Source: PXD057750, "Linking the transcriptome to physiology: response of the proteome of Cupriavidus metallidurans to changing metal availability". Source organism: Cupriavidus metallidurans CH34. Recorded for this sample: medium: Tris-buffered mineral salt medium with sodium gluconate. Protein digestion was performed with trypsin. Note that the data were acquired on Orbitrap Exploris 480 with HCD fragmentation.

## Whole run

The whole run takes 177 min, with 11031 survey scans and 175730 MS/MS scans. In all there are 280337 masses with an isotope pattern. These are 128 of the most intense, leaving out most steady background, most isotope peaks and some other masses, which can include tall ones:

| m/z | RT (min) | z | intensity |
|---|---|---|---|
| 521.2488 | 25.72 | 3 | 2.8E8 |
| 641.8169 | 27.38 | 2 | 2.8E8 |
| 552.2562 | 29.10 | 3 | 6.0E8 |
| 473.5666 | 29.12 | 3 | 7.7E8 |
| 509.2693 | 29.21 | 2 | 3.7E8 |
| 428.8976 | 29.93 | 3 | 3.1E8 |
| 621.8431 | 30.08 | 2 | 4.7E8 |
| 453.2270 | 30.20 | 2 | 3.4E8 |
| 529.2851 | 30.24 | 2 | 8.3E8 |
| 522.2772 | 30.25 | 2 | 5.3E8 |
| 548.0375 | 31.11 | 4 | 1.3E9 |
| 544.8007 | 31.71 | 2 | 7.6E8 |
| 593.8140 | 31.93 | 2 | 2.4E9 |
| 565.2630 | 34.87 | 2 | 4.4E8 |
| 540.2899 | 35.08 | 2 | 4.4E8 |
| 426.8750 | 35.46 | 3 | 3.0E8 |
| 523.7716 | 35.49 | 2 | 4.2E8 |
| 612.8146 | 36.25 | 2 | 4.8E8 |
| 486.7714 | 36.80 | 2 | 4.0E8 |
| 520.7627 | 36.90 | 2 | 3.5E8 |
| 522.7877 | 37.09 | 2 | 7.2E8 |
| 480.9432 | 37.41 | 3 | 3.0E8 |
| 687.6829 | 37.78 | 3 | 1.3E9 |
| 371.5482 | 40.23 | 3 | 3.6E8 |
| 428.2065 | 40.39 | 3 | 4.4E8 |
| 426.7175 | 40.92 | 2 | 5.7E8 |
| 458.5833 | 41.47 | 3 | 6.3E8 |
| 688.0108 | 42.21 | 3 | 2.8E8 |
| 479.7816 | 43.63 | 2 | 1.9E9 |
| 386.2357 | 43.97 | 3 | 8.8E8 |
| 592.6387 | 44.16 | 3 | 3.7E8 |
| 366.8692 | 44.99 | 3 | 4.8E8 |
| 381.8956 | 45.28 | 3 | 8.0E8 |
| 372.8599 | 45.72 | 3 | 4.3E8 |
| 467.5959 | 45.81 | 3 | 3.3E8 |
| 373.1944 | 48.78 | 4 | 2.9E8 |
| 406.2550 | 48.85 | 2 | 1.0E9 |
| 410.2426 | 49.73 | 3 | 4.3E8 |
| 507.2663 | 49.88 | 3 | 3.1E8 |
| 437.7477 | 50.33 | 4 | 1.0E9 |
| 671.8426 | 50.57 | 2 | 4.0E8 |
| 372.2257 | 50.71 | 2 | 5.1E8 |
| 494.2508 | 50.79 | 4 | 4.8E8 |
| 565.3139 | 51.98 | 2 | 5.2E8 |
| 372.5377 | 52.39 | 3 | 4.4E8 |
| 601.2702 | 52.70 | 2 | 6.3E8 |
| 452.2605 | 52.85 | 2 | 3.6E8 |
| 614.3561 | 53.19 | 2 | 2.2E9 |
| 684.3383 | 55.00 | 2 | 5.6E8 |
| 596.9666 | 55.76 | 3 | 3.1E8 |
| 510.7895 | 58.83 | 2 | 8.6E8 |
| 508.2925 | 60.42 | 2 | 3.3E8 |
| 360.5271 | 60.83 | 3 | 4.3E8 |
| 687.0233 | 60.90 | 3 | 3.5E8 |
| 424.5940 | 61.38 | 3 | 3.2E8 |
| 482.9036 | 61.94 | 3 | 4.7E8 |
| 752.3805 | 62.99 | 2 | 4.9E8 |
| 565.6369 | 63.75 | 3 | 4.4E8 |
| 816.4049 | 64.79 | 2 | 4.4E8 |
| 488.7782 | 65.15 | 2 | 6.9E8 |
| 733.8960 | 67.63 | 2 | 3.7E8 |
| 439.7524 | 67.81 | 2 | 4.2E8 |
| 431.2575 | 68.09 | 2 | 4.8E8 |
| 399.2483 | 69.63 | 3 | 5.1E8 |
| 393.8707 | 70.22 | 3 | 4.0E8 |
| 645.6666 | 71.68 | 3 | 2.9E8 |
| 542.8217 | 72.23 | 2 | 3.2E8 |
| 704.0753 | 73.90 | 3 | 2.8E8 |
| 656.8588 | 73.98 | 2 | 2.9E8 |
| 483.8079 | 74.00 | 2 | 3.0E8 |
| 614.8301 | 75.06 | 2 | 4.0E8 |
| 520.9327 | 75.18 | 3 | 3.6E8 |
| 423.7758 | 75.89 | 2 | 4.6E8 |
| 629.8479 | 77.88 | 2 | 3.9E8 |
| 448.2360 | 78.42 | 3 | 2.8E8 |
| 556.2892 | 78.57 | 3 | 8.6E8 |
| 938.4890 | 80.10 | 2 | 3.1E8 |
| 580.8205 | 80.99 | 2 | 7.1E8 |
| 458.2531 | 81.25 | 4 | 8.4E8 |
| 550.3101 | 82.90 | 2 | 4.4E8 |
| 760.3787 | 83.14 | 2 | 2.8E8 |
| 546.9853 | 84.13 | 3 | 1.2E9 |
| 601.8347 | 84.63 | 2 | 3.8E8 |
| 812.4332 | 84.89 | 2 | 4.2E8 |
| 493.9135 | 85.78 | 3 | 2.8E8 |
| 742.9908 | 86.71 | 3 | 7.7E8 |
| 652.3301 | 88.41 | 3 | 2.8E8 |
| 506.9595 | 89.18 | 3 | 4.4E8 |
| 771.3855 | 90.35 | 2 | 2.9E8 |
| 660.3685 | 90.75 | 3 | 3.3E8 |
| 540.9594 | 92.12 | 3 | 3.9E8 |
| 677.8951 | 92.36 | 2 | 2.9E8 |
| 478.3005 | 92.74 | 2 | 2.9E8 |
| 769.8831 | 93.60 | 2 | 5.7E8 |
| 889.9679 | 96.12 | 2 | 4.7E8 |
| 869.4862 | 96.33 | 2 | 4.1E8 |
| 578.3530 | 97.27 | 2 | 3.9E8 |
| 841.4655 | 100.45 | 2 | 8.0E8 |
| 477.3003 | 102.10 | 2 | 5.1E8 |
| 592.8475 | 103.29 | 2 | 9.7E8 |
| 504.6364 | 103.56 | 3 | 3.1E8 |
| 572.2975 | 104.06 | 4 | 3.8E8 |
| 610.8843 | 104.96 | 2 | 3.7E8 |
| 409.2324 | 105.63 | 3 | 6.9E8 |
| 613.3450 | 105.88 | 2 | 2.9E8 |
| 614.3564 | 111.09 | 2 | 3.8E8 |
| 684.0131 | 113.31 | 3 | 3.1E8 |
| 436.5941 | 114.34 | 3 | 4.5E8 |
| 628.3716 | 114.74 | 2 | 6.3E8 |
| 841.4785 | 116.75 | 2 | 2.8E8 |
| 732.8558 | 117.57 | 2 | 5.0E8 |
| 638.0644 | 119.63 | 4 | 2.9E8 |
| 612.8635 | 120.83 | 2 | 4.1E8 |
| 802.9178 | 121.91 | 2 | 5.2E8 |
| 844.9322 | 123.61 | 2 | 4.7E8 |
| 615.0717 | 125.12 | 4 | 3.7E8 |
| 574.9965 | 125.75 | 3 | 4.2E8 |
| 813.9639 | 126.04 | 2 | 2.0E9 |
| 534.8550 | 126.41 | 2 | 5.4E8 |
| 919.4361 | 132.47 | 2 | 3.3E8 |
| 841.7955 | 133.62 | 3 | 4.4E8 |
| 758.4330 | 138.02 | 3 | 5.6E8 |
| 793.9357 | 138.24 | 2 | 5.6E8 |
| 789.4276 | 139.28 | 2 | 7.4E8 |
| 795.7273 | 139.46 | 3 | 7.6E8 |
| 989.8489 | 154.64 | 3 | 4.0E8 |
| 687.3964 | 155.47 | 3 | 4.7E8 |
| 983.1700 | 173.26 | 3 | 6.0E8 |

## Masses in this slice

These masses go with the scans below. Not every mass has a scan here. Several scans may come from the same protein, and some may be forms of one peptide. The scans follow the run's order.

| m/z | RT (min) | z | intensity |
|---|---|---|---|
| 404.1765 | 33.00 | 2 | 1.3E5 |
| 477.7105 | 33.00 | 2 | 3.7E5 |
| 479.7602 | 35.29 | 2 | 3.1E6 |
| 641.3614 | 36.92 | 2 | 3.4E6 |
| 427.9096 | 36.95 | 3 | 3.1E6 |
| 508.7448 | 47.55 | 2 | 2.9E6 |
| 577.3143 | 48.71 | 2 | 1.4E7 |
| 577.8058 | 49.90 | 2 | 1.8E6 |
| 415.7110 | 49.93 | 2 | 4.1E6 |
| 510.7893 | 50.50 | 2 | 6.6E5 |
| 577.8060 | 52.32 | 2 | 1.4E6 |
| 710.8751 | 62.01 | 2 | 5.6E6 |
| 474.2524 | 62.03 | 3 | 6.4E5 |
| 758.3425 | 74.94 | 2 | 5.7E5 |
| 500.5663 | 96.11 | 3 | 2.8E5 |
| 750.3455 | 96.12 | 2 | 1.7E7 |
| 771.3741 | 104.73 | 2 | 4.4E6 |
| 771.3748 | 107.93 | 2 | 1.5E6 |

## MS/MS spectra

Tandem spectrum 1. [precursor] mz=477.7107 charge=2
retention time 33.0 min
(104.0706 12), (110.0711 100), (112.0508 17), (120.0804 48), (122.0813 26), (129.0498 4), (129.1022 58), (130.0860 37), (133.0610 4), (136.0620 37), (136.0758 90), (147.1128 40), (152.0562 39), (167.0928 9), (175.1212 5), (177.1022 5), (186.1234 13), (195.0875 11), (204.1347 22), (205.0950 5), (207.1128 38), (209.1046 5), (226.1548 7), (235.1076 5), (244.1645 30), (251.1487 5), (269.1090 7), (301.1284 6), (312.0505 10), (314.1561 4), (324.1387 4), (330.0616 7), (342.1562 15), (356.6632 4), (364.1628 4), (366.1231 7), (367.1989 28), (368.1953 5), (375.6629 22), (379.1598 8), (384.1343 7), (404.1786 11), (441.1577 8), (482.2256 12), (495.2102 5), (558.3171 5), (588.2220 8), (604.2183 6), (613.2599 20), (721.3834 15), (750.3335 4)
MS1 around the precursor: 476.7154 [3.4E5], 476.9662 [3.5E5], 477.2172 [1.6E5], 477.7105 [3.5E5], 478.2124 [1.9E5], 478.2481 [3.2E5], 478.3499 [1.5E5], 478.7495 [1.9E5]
Peak labels: {"y1 +K": 147.1128, "y2 +G": 204.1347, "y3 +Y": 367.1989, "y4 +D": 482.2256, "y5 +M": 613.2599, "y6 +H": 750.3335, "y6^2": 375.6629, "y7^2 +G": 404.1786, "b2 +FG": 205.0950, "b3 +H": 342.1562, "b5 +MD": 588.2220, "y1-H2O": 129.1022, "y1-NH3": 130.0860, "y2-H2O": 186.1234, "a2": 177.1022, "a3": 314.1561, "GH-CO internal": 167.0928, "GH internal": 195.0875, "HM internal": 269.1090, "HMD internal": 384.1343, "GHMD internal": 441.1577, "H immonium": 110.0711, "F immonium": 120.0804, "Y immonium": 136.0758}
Call: FGHMDYGK
Confidence: 99%

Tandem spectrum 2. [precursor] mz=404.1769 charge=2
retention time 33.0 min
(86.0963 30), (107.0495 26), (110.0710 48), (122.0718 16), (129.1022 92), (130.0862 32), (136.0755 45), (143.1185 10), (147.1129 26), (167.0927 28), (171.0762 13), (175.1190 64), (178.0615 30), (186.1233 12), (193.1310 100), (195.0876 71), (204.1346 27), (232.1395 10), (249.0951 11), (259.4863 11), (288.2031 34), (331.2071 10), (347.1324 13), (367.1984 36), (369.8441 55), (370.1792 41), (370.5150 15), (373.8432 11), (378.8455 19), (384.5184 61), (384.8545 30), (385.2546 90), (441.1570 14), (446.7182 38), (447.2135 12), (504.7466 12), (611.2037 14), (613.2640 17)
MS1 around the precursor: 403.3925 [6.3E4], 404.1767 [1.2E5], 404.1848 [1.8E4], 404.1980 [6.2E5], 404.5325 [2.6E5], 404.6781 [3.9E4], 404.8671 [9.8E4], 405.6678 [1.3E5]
Compared with scan 1, the neutral mass is about 147.07 Da lighter. The two peak together, so the shorter may have broken off the longer in the ion source. Recurring here: scan 1's y1, y2, y3 and y5. Moved by the same mass: scan 1's b3 to 195.0876 (b2 here), b5 to 441.1570 (b4 here).
Peak labels: {"y1 +K": 147.1129, "y2 +G": 204.1346, "y3 +Y": 367.1984, "y5 +MD": 613.2640, "b2 +GH": 195.0876, "b4 +MD": 441.1570, "y1-H2O": 129.1022, "y1-NH3": 130.0862, "y2-H2O": 186.1233, "a2": 167.0927, "H immonium": 110.0710, "Y immonium": 136.0755}
Call: GHMDYGK
Confidence: 95%

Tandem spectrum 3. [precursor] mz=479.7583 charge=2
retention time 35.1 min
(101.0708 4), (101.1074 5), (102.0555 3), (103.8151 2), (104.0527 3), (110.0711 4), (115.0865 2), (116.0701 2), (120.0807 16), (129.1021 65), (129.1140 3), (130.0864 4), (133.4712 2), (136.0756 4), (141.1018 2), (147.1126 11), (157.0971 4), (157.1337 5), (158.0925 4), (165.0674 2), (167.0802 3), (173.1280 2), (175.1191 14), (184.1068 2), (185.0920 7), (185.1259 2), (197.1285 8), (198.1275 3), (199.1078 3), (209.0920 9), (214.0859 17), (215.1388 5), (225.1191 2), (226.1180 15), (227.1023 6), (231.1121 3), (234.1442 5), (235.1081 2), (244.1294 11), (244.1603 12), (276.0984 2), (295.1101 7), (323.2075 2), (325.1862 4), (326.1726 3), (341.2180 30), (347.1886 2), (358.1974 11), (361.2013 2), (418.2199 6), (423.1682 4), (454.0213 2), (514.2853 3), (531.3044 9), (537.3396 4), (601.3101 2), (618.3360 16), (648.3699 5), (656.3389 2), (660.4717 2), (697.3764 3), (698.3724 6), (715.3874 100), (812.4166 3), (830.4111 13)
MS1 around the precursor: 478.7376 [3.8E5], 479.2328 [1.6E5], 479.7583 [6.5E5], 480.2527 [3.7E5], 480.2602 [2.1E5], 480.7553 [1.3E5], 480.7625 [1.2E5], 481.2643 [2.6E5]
Peak labels: {"y1 +R": 175.1191, "y2 +W": 361.2013, "y3 +G": 418.2199, "y4 +L": 531.3044, "y5 +S": 618.3360, "y6 +P": 715.3874, "y6^2": 358.1974, "y7 +D": 830.4111, "b2 +KD": 244.1294, "y1-NH3": 158.0925, "y5-NH3": 601.3101, "y6-H2O": 697.3764, "b2-H2O": 226.1180, "b2-NH3": 227.1023, "a1": 101.1074, "PS-CO internal": 157.0971, "PS-H2O internal": 167.0802, "PS internal": 185.0920, "R immonium": 129.1140}
Call: KDPSLGWR
Confidence: 99%

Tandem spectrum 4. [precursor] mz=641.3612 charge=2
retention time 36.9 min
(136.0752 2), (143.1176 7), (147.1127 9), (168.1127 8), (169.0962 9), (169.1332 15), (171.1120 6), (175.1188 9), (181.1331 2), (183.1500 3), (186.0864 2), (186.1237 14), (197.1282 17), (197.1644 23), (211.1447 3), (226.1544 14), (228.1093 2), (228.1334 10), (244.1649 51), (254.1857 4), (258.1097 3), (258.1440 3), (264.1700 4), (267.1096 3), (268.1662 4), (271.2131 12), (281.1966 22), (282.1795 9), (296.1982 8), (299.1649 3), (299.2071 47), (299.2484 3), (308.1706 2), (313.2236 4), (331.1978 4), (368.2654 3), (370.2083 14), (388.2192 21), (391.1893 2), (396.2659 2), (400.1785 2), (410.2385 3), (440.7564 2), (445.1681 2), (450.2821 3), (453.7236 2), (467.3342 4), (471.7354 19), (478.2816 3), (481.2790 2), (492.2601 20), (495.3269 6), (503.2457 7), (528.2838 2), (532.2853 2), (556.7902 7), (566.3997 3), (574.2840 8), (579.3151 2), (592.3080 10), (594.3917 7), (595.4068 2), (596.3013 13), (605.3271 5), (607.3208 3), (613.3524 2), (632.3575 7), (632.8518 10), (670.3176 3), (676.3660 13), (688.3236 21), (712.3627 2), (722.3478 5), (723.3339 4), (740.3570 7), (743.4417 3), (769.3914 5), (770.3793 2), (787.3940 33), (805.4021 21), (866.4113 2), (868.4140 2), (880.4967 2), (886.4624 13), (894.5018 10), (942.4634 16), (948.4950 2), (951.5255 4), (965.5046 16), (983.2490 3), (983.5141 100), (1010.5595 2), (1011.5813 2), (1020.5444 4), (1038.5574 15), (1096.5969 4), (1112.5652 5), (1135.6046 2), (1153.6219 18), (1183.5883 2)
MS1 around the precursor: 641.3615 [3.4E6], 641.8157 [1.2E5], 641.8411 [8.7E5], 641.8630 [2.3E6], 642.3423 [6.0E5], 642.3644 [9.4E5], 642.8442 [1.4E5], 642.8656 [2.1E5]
Peak labels: {"y1 +K": 147.1127, "y2 +P": 244.1649, "y3 +S": 331.1978, "y4 +G": 388.2192, "y5 +D": 503.2457, "y6 +A": 574.2840, "y7 +N": 688.3236, "y8 +V": 787.3940, "y9 +V": 886.4624, "y10 +P": 983.5141, "y10^2": 492.2601, "y11 +L": 1096.5969, "y12 +G": 1153.6219, "b2 +KG": 186.1237, "b3 +L": 299.2071, "b5 +PV": 495.3269, "b6 +V": 594.3917, "b9 +NAD": 894.5018, "b10 +G": 951.5255, "b11 +S": 1038.5574, "b12 +P": 1135.6046, "y2-H2O": 226.1544, "y4-H2O": 370.2083, "y7-H2O": 670.3176, "y8-H2O": 769.3914, "y10-H2O": 965.5046, "b2-H2O": 168.1127, "b2-NH3": 169.0962, "b3-H2O": 281.1966, "b3-NH3": 282.1795, "b11-H2O": 1020.5444, "a3": 271.2131, "a5": 467.3342, "a6": 566.3997, "a11": 1010.5595, "prec-H2O^2": 632.3575, "prec-NH3^2": 632.8518, "PV-CO internal": 169.1332, "LP-CO internal": 183.1500, "NA internal": 186.0864, "PV internal": 197.1282, "LP internal": 211.1447, "GLP internal": 268.1662, "PVV internal": 296.1982, "PVVN internal": 410.2385, "PVVNA internal": 481.2790, "PVVNAD internal": 596.3013}
Call: KGLPVVNADGSPK
Confidence: 99%
Likely also present: VAGLHEALTSER, charge 2, m/z 641.84; its peaks: b2 171.1120, y1 175.1188, b3 228.1334, y5 605.3271, b6 607.3208, y6 676.3660, y7 805.4021, y8 942.4634, y10 1112.5652

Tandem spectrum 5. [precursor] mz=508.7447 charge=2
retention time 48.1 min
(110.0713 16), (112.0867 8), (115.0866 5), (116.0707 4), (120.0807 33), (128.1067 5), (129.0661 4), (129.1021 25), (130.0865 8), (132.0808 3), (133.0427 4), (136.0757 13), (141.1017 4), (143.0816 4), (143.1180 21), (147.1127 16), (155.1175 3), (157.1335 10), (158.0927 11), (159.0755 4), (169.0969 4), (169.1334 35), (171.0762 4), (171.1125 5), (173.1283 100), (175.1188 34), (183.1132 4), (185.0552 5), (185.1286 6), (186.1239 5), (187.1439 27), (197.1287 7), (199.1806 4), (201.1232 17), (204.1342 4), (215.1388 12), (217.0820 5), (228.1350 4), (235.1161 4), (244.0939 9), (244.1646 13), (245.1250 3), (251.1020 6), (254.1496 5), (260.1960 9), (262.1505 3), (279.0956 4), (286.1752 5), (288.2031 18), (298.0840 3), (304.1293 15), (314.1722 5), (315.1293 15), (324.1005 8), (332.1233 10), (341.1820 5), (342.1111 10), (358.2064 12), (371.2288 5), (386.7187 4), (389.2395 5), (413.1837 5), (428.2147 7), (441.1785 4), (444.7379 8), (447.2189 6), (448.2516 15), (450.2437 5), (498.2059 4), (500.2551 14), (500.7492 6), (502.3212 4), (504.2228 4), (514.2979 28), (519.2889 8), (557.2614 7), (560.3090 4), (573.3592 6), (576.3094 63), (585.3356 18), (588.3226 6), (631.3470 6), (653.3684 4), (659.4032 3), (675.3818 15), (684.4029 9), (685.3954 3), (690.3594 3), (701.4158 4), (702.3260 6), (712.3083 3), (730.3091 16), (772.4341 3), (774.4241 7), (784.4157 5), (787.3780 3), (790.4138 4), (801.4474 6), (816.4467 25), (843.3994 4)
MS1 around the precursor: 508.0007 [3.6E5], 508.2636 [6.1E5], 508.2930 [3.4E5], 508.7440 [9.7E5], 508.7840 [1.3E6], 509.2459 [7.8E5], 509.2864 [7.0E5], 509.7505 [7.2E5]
Peak labels: {"y1 +R": 175.1188, "y2 +S": 262.1505, "y4 +SV": 448.2516, "y5 +A": 519.2889, "y6 +G": 576.3094, "y7 +V": 675.3818, "y8 +P": 772.4341, "y8^2": 386.7187, "b3 +C(+39.99)TP": 342.1111, "b4 +V": 441.1785, "b5 +G": 498.2059, "y1-NH3": 158.0927, "y2-NH3": 245.1250, "b3-H2O": 324.1005, "a4": 413.1837, "R-NH3 immonium": 112.0867}
Call: C(+39.99)TPVGASVSR
Confidence: 75%
Alternative assignments: another sequence or form (25%)

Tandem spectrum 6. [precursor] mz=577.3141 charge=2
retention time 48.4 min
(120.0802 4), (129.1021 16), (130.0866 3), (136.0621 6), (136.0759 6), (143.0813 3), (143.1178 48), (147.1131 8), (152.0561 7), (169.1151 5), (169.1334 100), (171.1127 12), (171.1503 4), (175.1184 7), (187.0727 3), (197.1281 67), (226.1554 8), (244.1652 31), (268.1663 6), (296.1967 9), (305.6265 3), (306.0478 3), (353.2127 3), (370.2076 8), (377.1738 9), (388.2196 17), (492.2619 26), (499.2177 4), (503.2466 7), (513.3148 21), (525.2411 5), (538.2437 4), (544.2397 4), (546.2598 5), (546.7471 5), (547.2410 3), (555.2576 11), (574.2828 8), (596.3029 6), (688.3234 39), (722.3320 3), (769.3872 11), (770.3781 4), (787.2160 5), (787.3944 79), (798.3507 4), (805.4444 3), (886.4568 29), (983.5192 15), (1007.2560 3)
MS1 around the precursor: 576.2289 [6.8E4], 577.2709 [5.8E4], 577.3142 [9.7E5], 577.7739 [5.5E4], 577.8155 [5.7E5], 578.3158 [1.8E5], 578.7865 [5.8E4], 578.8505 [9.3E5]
Relative to scan 4, this peptide measures about 128.09 Da lighter. Shared peaks include scan 4's y4, y5, y6, y7, y8, y9, y10 and y10^2. Moved by the same mass: that scan's b3 to 171.1127 (b2 here).
Peak labels: {"y1 +K": 147.1131, "y2 +P": 244.1652, "y4 +GS": 388.2196, "y5 +D": 503.2466, "y6 +A": 574.2828, "y7 +N": 688.3234, "y8 +V": 787.3944, "y9 +V": 886.4568, "y10 +P": 983.5192, "y10^2": 492.2619, "b2 +GL": 171.1127, "b3 +P": 268.1663, "y1-H2O": 129.1021, "y1-NH3": 130.0866, "y2-H2O": 226.1554, "y4-H2O": 370.2076, "y8-H2O": 769.3872, "a2": 143.1178, "PV-CO internal": 169.1334, "AD internal": 187.0727, "PV internal": 197.1281, "PVV internal": 296.1967, "PVVNAD internal": 596.3029}
Call: GLPVVNADGSPK
Confidence: 99%

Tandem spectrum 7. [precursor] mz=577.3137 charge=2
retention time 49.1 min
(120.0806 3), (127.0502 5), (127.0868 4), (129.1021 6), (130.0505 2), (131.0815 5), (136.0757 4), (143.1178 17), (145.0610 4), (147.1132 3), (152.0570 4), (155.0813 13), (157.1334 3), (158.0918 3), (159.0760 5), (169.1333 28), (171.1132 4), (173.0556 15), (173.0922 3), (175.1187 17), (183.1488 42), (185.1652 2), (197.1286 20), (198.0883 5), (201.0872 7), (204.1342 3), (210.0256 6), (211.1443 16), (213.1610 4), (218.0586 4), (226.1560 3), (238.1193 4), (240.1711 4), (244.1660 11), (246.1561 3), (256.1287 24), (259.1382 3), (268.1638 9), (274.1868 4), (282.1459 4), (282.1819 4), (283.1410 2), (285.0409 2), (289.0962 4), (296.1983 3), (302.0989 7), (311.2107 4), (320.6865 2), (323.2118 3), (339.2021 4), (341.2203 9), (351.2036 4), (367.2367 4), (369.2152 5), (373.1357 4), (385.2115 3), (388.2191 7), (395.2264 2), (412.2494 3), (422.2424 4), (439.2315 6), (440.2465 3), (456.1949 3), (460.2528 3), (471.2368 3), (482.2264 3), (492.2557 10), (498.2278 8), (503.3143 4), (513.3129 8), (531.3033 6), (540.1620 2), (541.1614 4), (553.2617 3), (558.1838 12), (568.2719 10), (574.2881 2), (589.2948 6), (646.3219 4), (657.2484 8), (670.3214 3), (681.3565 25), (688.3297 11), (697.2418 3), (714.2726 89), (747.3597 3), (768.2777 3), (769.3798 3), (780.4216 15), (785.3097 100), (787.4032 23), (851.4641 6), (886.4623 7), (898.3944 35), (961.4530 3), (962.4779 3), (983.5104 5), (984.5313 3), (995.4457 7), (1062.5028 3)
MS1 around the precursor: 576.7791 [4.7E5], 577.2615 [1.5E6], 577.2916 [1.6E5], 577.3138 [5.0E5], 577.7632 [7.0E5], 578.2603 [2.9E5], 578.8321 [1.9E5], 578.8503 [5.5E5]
Same precursor as scan 6. Recurring here: scan 6's y2, y4, y6, y7, y8, y9, y10 and y10^2.
Peak labels: {"y1 +K": 147.1132, "y2 +P": 244.1660, "y4 +GS": 388.2191, "y6 +AD": 574.2881, "y7 +N": 688.3297, "y8 +V": 787.4032, "y9 +V": 886.4623, "y10 +P": 983.5104, "y10^2": 492.2557, "b2 +GL": 171.1132, "b3 +P": 268.1638, "b4 +V": 367.2367, "y1-H2O": 129.1021, "y2-H2O": 226.1560, "y7-H2O": 670.3214, "y8-H2O": 769.3798, "a2": 143.1178, "a3": 240.1711}
Call: GLPVVNADGSPK
Confidence: 90%
Likely also present: GDEAVLEYTR, charge 2, m/z 576.78; its peaks: b2 173.0556, y1 175.1187, b3 302.0989, b4 373.1357, y3 439.2315, y4 568.2719, y5 681.3565, y6 780.4216, y7 851.4641

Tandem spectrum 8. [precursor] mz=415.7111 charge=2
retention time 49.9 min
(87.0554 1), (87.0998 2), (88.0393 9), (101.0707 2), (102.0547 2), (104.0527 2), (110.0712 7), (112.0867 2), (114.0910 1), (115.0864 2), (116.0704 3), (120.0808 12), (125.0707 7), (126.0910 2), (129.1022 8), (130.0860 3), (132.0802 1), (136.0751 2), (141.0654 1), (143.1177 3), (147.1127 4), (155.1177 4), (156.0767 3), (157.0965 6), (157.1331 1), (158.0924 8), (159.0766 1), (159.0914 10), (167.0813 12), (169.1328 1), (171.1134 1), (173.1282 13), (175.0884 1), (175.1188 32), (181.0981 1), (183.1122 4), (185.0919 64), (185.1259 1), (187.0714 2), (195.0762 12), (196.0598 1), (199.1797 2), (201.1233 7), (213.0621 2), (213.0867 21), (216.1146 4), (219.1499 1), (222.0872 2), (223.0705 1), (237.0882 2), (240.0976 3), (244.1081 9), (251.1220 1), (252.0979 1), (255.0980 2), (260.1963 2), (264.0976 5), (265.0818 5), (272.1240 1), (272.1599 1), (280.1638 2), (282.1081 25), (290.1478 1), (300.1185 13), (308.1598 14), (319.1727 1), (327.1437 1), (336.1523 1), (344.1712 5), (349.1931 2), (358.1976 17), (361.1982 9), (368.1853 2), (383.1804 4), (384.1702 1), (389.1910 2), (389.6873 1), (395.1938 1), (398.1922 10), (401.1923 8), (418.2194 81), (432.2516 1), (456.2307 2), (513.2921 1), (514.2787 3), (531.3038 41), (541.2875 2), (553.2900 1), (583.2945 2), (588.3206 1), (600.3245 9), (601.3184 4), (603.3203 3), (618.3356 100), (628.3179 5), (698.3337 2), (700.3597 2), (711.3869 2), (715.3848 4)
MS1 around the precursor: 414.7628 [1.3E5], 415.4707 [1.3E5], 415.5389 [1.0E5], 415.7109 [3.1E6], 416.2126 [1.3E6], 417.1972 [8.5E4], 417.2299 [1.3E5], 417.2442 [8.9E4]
Relative to scan 3, the neutral mass is about 128.09 Da lighter. The peaks in common include scan 3's y1, y2, y3, y4, y5, y6 and y6^2.
Peak labels: {"y1 +R": 175.1188, "y2 +W": 361.1982, "y3 +G": 418.2194, "y4 +L": 531.3038, "y5 +S": 618.3356, "y6 +P": 715.3848, "y6^2": 358.1976, "b2 +DP": 213.0867, "b3 +S": 300.1185, "y1-NH3": 158.0924, "y2-NH3": 344.1712, "y3-NH3": 401.1923, "y4-H2O": 513.2921, "y4-NH3": 514.2787, "y5-H2O": 600.3245, "y6-H2O^2": 349.1931, "b2-H2O": 195.0762, "b3-H2O": 282.1081, "b4-H2O": 395.1938, "a1": 88.0393, "a2": 185.0919, "a3": 272.1240, "LG-CO internal": 143.1177, "LG internal": 171.1134, "SL-CO internal": 173.1282, "SL-H2O internal": 183.1122, "SL internal": 201.1233, "GW-CO internal": 216.1146, "GW internal": 244.1081, "R-NH3 immonium": 112.0867, "W immonium": 159.0914}
Call: DPSLGWR
Confidence: 99%

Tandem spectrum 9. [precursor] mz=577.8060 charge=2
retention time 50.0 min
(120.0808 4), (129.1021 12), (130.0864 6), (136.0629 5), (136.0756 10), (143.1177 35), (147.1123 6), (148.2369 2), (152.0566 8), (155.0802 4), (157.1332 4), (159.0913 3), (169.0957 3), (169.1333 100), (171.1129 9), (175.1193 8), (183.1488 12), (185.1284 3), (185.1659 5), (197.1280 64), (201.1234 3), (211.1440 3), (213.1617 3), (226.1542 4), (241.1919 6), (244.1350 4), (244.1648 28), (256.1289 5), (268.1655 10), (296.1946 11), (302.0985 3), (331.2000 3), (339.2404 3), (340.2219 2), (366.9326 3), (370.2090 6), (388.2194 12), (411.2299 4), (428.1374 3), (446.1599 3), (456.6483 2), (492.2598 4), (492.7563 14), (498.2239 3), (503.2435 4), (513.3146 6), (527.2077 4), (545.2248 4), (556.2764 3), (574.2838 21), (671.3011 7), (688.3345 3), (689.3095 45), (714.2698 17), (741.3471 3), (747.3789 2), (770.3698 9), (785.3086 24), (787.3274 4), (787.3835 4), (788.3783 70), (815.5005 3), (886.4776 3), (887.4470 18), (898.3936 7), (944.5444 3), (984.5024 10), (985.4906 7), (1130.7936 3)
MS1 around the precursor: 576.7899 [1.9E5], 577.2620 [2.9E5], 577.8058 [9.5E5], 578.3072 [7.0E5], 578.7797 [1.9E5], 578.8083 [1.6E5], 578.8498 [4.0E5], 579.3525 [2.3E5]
Relative to scan 6, this peptide measures about 0.98 Da heavier. The peaks in common include that scan's b2, b3, y1, y2, y4, y5 and y6. Moved by the same mass, divided by the ion's charge: scan 6's y7 to 689.3095, y8 to 788.3783, y9 to 887.4470, y10 to 984.5024, y10^2 to 492.7563.
Peak labels: {"y1 +K": 147.1123, "y2 +P": 244.1648, "y3 +S": 331.2000, "y4 +G": 388.2194, "y5 +D": 503.2435, "y6 +A": 574.2838, "y7 +N(+0.98)": 689.3095, "y8 +V": 788.3783, "y9 +V": 887.4470, "y10 +P": 984.5024, "y10^2": 492.7563, "b2 +GL": 171.1129, "b3 +P": 268.1655, "y1-H2O": 129.1021, "y1-NH3": 130.0864, "y2-H2O": 226.1542, "y4-H2O": 370.2090, "y6-H2O": 556.2764, "y7-H2O": 671.3011, "y8-H2O": 770.3698, "a2": 143.1177, "PV-CO internal": 169.1333, "LP-CO internal": 183.1488, "PV internal": 197.1280, "LP internal": 211.1440, "PVV internal": 296.1946, "N(+0.98)AD internal": 302.0985}
Call: GLPVVN(+0.98)ADGSPK
Confidence: 99%

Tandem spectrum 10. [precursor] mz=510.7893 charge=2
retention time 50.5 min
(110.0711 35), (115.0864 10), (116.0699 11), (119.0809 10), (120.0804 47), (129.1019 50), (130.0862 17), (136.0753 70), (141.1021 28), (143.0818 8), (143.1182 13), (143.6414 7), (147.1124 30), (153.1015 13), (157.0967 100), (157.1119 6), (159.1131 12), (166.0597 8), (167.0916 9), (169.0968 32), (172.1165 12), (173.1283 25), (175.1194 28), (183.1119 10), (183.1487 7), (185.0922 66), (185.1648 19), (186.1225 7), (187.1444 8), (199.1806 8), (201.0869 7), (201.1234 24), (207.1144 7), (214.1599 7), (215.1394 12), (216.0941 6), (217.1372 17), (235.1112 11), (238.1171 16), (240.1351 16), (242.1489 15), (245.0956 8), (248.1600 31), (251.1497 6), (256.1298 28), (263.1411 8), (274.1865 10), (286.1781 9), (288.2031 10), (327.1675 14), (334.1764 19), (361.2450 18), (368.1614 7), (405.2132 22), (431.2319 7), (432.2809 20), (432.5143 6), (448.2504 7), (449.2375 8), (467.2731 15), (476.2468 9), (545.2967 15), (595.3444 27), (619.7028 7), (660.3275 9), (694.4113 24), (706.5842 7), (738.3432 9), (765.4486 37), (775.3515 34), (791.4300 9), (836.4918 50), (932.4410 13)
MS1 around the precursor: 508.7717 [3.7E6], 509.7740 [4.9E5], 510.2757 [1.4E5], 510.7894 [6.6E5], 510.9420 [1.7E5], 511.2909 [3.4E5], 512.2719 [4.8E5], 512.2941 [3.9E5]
Peak labels: {"y1 +K": 147.1124, "y2 +T": 248.1600, "y3 +L": 361.2450, "y4 +A": 432.2809, "y5 +Y": 595.3444, "y6 +V": 694.4113, "y7 +A": 765.4486, "y8 +A": 836.4918, "y9^2 +P": 467.2731, "b2 +SP": 185.0922, "b3 +A": 256.1298, "b4 +A": 327.1675, "b7 +VYA": 660.3275, "y1-H2O": 129.1019, "y1-NH3": 130.0862, "b3-H2O": 238.1171, "a2": 157.0967, "AA-CO internal": 115.0864, "PA-CO internal": 141.1021, "AA internal": 143.0818, "PA internal": 169.0968, "LT-CO internal": 187.1444, "LT internal": 215.1394, "PAA internal": 240.1351, "AAV internal": 242.1489, "VY internal": 263.1411, "ALT internal": 286.1781, "AVY internal": 334.1764, "AAVY internal": 405.2132, "YALT internal": 449.2375, "Y immonium": 136.0753}
Call: SPAAVYALTK
Confidence: 99%

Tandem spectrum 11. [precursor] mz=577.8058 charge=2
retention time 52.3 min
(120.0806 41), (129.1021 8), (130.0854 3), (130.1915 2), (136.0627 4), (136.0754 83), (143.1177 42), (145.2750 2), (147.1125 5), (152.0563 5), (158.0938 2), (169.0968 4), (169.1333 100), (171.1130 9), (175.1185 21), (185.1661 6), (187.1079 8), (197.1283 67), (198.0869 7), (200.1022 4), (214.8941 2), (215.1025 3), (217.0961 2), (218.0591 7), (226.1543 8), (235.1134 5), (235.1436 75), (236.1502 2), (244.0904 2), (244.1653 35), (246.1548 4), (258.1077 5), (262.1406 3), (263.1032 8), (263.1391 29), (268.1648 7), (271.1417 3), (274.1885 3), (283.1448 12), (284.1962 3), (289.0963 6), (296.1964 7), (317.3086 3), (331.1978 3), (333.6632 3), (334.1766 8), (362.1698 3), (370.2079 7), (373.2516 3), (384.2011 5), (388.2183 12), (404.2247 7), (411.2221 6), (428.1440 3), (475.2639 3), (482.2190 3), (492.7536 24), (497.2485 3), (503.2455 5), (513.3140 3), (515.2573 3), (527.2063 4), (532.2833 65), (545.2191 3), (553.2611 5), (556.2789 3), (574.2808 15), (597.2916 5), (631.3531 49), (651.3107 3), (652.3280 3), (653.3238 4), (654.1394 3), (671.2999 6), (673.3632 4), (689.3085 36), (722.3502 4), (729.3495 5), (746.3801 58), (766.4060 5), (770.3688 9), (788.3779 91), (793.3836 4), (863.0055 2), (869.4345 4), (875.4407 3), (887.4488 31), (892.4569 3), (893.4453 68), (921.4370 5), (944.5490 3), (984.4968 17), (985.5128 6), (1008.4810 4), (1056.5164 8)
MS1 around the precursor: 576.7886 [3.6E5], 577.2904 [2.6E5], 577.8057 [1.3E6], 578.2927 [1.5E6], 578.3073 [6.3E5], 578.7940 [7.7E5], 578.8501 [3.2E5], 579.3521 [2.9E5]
The same precursor as scan 9, but 2 min later. Recurring here: scan 9's y4, y5, y6, y7, y8, y9, y10 and y10^2.
Peak labels: {"y1 +K": 147.1125, "y2 +P": 244.1653, "y3 +S": 331.1978, "y4 +G": 388.2183, "y5 +D": 503.2455, "y6 +A": 574.2808, "y7 +N(+0.98)": 689.3085, "y8 +V": 788.3779, "y9 +V": 887.4488, "y10 +P": 984.4968, "y10^2": 492.7536, "b2 +GL": 171.1130, "b3 +P": 268.1648, "y1-H2O": 129.1021, "y1-NH3": 130.0854, "y2-H2O": 226.1543, "y4-H2O": 370.2079, "y7-H2O": 671.2999, "y8-H2O": 770.3688, "y9-H2O": 869.4345, "a2": 143.1177, "ADG internal": 244.0904, "PVV internal": 296.1964, "PVVN(+0.98) internal": 411.2221}
Call: GLPVVN(+0.98)ADGSPK
Confidence: 99%

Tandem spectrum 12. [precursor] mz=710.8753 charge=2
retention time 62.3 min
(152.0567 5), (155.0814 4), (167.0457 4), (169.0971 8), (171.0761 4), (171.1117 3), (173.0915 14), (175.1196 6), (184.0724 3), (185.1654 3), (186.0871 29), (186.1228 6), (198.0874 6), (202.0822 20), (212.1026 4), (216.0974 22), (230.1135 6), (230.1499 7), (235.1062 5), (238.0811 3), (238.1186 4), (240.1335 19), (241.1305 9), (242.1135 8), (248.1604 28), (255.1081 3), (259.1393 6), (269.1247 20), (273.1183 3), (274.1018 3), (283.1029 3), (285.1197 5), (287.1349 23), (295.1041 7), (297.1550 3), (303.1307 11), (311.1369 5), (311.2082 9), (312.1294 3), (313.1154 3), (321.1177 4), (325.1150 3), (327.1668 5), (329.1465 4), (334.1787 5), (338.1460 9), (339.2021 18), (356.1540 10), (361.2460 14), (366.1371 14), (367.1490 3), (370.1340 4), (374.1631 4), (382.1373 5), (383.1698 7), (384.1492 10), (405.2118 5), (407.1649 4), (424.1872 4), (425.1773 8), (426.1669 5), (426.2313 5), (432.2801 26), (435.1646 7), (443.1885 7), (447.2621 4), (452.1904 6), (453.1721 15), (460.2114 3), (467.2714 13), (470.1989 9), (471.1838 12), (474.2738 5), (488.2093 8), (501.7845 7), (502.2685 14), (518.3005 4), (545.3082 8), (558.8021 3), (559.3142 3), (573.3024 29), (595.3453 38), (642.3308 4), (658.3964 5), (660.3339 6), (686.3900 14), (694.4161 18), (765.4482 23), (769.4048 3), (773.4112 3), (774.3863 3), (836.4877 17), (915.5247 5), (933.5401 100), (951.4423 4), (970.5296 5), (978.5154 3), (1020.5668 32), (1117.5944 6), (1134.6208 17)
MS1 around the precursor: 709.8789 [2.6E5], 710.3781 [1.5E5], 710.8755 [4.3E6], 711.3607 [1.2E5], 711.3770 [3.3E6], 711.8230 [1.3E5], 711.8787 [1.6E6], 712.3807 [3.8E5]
Against scan 10, this peptide measures about 400.17 Da heavier. The peaks in common include that scan's y2, y3, y4, y5, y6, y7, y8 and y9^2.
Peak labels: {"y2 +TK": 248.1604, "y3 +L": 361.2460, "y4 +A": 432.2801, "y5 +Y": 595.3453, "y6 +V": 694.4161, "y7 +A": 765.4482, "y8 +A": 836.4877, "y9 +P": 933.5401, "y9^2": 467.2714, "y10 +S": 1020.5668, "y11 +N": 1134.6208, "b3 +GGA": 186.0871, "b4 +T": 287.1349, "b6 +NS": 488.2093, "y2-H2O": 230.1499, "y9-H2O": 915.5247, "y10-H2O^2": 501.7845, "y11-NH3": 1117.5944, "y11-H2O^2": 558.8021, "b4-H2O": 269.1247, "b5-H2O": 383.1698, "b5-NH3": 384.1492, "b6-H2O": 470.1989, "b6-NH3": 471.1838, "a4": 259.1393, "a6": 460.2114, "AT-H2O internal": 155.0814, "PA internal": 169.0971, "AV internal": 171.1117, "AT internal": 173.0915, "NS-H2O internal": 184.0724, "TN-H2O internal": 198.0874, "NS internal": 202.0822, "GAT-H2O internal": 212.1026, "TN internal": 216.0974, "GAT internal": 230.1135, "YA internal": 235.1062, "PAA internal": 240.1335, "TNS-H2O internal": 285.1197, "TNS internal": 303.1307, "SPAA internal": 327.1668, "AVY internal": 334.1787, "PAAV internal": 339.2021, "AAVY internal": 405.2118, "VYAL internal": 447.2621, "PAAVY internal": 502.2685, "PAAVYA internal": 573.3024}
Call: GGATNSPAAVYALTK
Confidence: 99%

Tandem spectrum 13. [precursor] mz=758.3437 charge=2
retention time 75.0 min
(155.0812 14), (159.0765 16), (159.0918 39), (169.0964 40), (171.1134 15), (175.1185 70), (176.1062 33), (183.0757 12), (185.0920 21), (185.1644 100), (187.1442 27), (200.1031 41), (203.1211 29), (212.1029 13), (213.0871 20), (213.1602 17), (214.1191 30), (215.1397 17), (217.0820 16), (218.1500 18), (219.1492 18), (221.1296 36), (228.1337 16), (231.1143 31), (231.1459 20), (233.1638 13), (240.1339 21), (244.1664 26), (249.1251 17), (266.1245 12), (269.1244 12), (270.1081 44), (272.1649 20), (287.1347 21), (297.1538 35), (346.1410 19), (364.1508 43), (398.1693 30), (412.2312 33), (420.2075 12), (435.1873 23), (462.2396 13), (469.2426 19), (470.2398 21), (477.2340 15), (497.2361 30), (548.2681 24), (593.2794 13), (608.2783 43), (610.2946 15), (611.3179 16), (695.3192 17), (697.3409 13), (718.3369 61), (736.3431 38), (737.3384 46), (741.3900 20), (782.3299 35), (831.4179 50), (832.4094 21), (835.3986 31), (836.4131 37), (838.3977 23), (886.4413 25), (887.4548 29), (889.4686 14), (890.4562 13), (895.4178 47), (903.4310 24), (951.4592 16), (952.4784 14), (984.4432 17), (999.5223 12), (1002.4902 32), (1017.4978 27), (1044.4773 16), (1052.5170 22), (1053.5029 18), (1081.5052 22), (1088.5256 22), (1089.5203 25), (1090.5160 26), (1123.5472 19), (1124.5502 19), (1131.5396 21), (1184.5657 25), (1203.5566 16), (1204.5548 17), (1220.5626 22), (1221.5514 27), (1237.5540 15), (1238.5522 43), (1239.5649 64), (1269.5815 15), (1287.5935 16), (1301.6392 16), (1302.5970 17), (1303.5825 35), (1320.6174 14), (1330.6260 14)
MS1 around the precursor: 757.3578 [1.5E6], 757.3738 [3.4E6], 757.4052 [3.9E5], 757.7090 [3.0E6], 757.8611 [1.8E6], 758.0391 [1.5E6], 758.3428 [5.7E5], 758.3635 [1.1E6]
Peak labels: {"y4": 420.2075, "y5 +G": 477.2340, "y6 +A": 548.2681, "y8 +SM(+15.99)": 782.3299, "y9 +L": 895.4178, "y10 +W": 1081.5052, "b2 +FT": 249.1251, "b3 +D": 364.1508, "b4 +A": 435.1873, "y8-CH4SO": 718.3369, "y9-CH4SO": 831.4179, "y10-CH4SO": 1017.4978, "b2-H2O": 231.1143, "b3-H2O": 346.1410, "a2": 221.1296, "W immonium": 159.0918}
Call: FTDAWLSM(+15.99)AGSADK
Confidence: 90%

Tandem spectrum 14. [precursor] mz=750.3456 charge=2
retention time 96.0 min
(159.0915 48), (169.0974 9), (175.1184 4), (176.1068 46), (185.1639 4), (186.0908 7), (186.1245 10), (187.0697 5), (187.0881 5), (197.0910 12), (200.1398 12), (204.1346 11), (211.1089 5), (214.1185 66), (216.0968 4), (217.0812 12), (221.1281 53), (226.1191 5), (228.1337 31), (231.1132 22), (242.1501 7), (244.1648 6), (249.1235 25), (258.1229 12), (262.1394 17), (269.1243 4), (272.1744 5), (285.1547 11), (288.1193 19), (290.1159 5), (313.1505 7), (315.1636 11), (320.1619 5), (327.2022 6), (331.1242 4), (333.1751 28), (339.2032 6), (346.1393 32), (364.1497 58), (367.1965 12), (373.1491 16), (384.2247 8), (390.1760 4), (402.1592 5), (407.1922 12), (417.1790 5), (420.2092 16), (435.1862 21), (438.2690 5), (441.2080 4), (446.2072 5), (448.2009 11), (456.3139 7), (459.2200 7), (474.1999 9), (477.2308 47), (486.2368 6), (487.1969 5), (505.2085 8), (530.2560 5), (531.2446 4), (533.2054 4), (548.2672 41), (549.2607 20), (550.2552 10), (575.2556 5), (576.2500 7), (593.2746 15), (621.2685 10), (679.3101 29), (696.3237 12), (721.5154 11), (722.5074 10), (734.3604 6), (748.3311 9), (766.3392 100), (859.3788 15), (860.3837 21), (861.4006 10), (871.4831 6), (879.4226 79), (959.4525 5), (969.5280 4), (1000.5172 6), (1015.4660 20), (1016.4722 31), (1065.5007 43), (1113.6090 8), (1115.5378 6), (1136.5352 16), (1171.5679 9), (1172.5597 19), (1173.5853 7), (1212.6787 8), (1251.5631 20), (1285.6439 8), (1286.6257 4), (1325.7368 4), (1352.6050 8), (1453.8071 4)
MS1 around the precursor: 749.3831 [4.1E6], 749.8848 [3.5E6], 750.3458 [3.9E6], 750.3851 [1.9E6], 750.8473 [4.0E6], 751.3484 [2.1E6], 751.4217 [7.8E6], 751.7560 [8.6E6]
Relative to scan 13, this peptide measures about 16.00 Da lighter. Shared peaks include that scan's b2, b3, b4, y4, y5 and y6. Moved by the same mass: that scan's y8 to 766.3392, y9 to 879.4226, y10 to 1065.5007.
Peak labels: {"y2 +DK": 262.1394, "y3 +A": 333.1751, "y4 +S": 420.2092, "y5 +G": 477.2308, "y6 +A": 548.2672, "y7 +M": 679.3101, "y8 +S": 766.3392, "y9 +L": 879.4226, "y10 +W": 1065.5007, "y11 +A": 1136.5352, "y12 +D": 1251.5631, "y13 +T": 1352.6050, "b2 +FT": 249.1235, "b3 +D": 364.1497, "b4 +A": 435.1862, "b5 +W": 621.2685, "y3-H2O": 315.1636, "y5-H2O": 459.2200, "y6-H2O": 530.2560, "y6-NH3": 531.2446, "y8-H2O": 748.3311, "b2-H2O": 231.1132, "b3-H2O": 346.1393, "b4-H2O": 417.1790, "a2": 221.1281, "a4": 407.1922, "a5": 593.2746, "DA internal": 187.0697, "AGS internal": 216.0968, "TD internal": 217.0812, "AW internal": 258.1229, "TDA internal": 288.1193, "SMA internal": 290.1159, "GSAD internal": 331.1242, "DAW internal": 373.1491, "TDAW internal": 474.1999, "DAWL internal": 486.2368, "W immonium": 159.0915}
Call: FTDAWLSMAGSADK
Confidence: 99%
Likely also present: VNLGVGVYFTDEGK, charge 2, m/z 749.38; its peaks: y2 204.1346, b2 214.1185, b3 327.2022, b4 384.2247, y4 448.2009, y6 696.3237, y7 859.3788, y9 1015.4660, y11 1171.5679

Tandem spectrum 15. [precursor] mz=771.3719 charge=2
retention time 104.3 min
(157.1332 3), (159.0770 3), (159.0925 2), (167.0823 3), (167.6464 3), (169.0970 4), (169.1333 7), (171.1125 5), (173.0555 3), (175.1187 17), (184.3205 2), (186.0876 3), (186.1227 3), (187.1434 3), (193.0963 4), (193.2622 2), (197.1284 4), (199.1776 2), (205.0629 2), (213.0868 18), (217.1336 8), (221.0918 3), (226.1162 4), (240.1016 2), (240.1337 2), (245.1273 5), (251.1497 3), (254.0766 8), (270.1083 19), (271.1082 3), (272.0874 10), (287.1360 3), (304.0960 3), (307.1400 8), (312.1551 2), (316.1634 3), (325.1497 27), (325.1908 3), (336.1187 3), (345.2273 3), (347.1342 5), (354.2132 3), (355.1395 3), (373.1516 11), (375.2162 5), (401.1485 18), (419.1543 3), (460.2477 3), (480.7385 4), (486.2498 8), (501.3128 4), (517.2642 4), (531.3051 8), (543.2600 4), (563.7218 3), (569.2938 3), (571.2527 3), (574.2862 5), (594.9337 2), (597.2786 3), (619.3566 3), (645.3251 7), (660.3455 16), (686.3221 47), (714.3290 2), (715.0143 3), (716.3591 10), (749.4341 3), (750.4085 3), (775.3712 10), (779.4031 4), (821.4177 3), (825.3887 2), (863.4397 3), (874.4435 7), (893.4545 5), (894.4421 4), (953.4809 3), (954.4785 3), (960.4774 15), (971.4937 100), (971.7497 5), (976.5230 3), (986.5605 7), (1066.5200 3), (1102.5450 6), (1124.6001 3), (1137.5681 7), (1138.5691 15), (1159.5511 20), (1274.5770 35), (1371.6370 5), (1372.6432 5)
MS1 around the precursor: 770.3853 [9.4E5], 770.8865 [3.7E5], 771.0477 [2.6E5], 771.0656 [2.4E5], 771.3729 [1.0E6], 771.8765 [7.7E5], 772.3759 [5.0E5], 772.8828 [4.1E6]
Peak labels: {"y1 +R": 175.1187, "y3 +GI": 345.2273, "y4 +W": 531.3051, "y5 +E": 660.3455, "y6 +D": 775.3712, "y7 +V": 874.4435, "y8 +P": 971.4937, "y8^2": 486.2498, "y9 +M": 1102.5450, "y10 +G": 1159.5511, "y11 +N(+0.98)": 1274.5770, "y12 +P": 1371.6370, "y12^2": 686.3221, "b2 +GL": 171.1125, "b6": 571.2527, "y8-H2O": 953.4809, "y8-NH3": 954.4785, "y9-NH3^2": 543.2600, "PV-CO internal": 169.1333, "N(+0.98)G internal": 173.0555, "PV internal": 197.1284, "PN(+0.98) internal": 213.0868, "PN(+0.98)G internal": 270.1083, "N(+0.98)GM internal": 304.0960, "PVD internal": 312.1551, "EWG-H2O internal": 355.1395, "EWG internal": 373.1516, "PN(+0.98)GM internal": 401.1485, "W immonium": 159.0925, "y12 iso1": 1372.6432}
Call: GLPN(+0.98)GMPVDEWGIR
Confidence: 99%

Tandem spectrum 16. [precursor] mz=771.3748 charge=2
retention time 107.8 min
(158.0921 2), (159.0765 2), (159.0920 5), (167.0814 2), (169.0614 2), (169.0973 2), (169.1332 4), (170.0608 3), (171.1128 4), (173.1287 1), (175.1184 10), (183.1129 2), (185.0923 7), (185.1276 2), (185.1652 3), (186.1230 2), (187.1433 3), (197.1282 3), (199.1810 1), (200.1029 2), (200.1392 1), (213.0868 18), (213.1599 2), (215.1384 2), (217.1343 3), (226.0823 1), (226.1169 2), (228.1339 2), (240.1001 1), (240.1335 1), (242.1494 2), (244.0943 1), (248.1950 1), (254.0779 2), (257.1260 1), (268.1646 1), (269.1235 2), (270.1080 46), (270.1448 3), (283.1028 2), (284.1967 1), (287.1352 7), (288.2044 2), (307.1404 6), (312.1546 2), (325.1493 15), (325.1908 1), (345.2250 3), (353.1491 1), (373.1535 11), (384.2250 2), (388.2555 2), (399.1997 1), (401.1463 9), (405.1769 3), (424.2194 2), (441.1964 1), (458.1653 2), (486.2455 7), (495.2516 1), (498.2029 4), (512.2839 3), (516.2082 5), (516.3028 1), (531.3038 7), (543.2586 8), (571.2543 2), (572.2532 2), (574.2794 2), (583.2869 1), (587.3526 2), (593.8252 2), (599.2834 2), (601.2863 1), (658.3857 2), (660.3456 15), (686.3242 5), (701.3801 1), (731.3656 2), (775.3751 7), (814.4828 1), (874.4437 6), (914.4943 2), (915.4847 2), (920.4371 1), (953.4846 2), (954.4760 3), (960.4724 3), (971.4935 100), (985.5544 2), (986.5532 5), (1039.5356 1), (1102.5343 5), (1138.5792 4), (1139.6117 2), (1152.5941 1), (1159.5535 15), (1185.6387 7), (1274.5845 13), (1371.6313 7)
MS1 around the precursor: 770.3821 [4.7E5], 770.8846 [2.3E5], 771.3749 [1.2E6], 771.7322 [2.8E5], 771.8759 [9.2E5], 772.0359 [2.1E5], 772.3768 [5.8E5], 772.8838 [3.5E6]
The same precursor as scan 15, but 4 min later. The peaks in common include scan 15's y7, y8, y8^2, y9, y10, y11, y12 and y12^2.
Peak labels: {"y1 +R": 175.1184, "y2 +I": 288.2044, "y3 +G": 345.2250, "y4 +W": 531.3038, "y5 +E": 660.3456, "y6 +D": 775.3751, "y7 +V": 874.4437, "y8 +P": 971.4935, "y8^2": 486.2455, "y9 +M": 1102.5343, "y10 +G": 1159.5535, "y11 +N(+0.98)": 1274.5845, "y12 +P": 1371.6313, "y12^2": 686.3242, "b2 +GL": 171.1128, "b3 +P": 268.1646, "b6 +N(+0.98)GM": 571.2543, "y1-NH3": 158.0921, "y8-H2O": 953.4846, "y8-NH3": 954.4760, "y9-NH3^2": 543.2586, "PV-CO internal": 169.1332, "PN(+0.98)-CO internal": 185.0923, "PV internal": 197.1282, "PN(+0.98) internal": 213.0868, "PN(+0.98)G internal": 270.1080, "PVD internal": 312.1546, "EWG internal": 373.1535, "PN(+0.98)GM internal": 401.1463, "PVDE internal": 441.1964, "PN(+0.98)GMP internal": 498.2029, "W immonium": 159.0920}
Call: GLPN(+0.98)GMPVDEWGIR
Confidence: 99%

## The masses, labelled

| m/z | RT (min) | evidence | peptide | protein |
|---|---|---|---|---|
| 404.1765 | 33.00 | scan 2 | GHMDYGK | ABC-type sugar transporter, periplasmic component, probable sugar binding (Q1LL68) |
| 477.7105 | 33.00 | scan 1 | FGHMDYGK | ABC-type sugar transporter, periplasmic component, probable sugar binding (Q1LL68) |
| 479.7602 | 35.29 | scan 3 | KDPSLGWR | ABC-type sugar transporter, periplasmic component, probable sugar binding (Q1LL68) |
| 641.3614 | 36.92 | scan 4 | KGLPVVNADGSPK | ABC-type sugar transporter, periplasmic component, probable sugar binding (Q1LL68) |
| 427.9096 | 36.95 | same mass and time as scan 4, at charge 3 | KGLPVVNADGSPK | ABC-type sugar transporter, periplasmic component, probable sugar binding (Q1LL68) |
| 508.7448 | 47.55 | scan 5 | C(+39.99)TPVGASVSR (uncertain) | ABC-type sugar transporter, periplasmic component, probable sugar binding (Q1LL68), if the peptide is right |
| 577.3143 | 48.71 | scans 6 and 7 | GLPVVNADGSPK | ABC-type sugar transporter, periplasmic component, probable sugar binding (Q1LL68) |
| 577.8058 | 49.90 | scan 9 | GLPVVN(+0.98)ADGSPK | ABC-type sugar transporter, periplasmic component, probable sugar binding (Q1LL68) |
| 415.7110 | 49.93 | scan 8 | DPSLGWR | ABC-type sugar transporter, periplasmic component, probable sugar binding (Q1LL68) |
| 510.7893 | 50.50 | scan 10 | SPAAVYALTK | ABC-type sugar transporter, periplasmic component, probable sugar binding (Q1LL68) |
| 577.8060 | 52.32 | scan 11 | GLPVVN(+0.98)ADGSPK | ABC-type sugar transporter, periplasmic component, probable sugar binding (Q1LL68) |
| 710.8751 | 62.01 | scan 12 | GGATNSPAAVYALTK | ABC-type sugar transporter, periplasmic component, probable sugar binding (Q1LL68) |
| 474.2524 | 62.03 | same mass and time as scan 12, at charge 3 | GGATNSPAAVYALTK | ABC-type sugar transporter, periplasmic component, probable sugar binding (Q1LL68) |
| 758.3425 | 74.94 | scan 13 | FTDAWLSM(+15.99)AGSADK | ABC-type sugar transporter, periplasmic component, probable sugar binding (Q1LL68) |
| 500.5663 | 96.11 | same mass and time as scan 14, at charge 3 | FTDAWLSMAGSADK | ABC-type sugar transporter, periplasmic component, probable sugar binding (Q1LL68) |
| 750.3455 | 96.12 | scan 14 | FTDAWLSMAGSADK | ABC-type sugar transporter, periplasmic component, probable sugar binding (Q1LL68) |
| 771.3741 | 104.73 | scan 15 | GLPN(+0.98)GMPVDEWGIR | ABC-type sugar transporter, periplasmic component, probable sugar binding (Q1LL68) |
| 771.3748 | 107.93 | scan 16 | GLPN(+0.98)GMPVDEWGIR | ABC-type sugar transporter, periplasmic component, probable sugar binding (Q1LL68) |

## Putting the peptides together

- Scans 1, 2, 3, 4, 6, 7, 8, 9, 10, 11, 12, 13, 14, 15 and 16: 10 peptides of ABC-type sugar transporter, periplasmic component, probable sugar binding (Rmet_2229, Q1LL68). These scans cover residues 246-289, 305-319 and 366-378 of its 580 residues. Scan 5 may belong here too.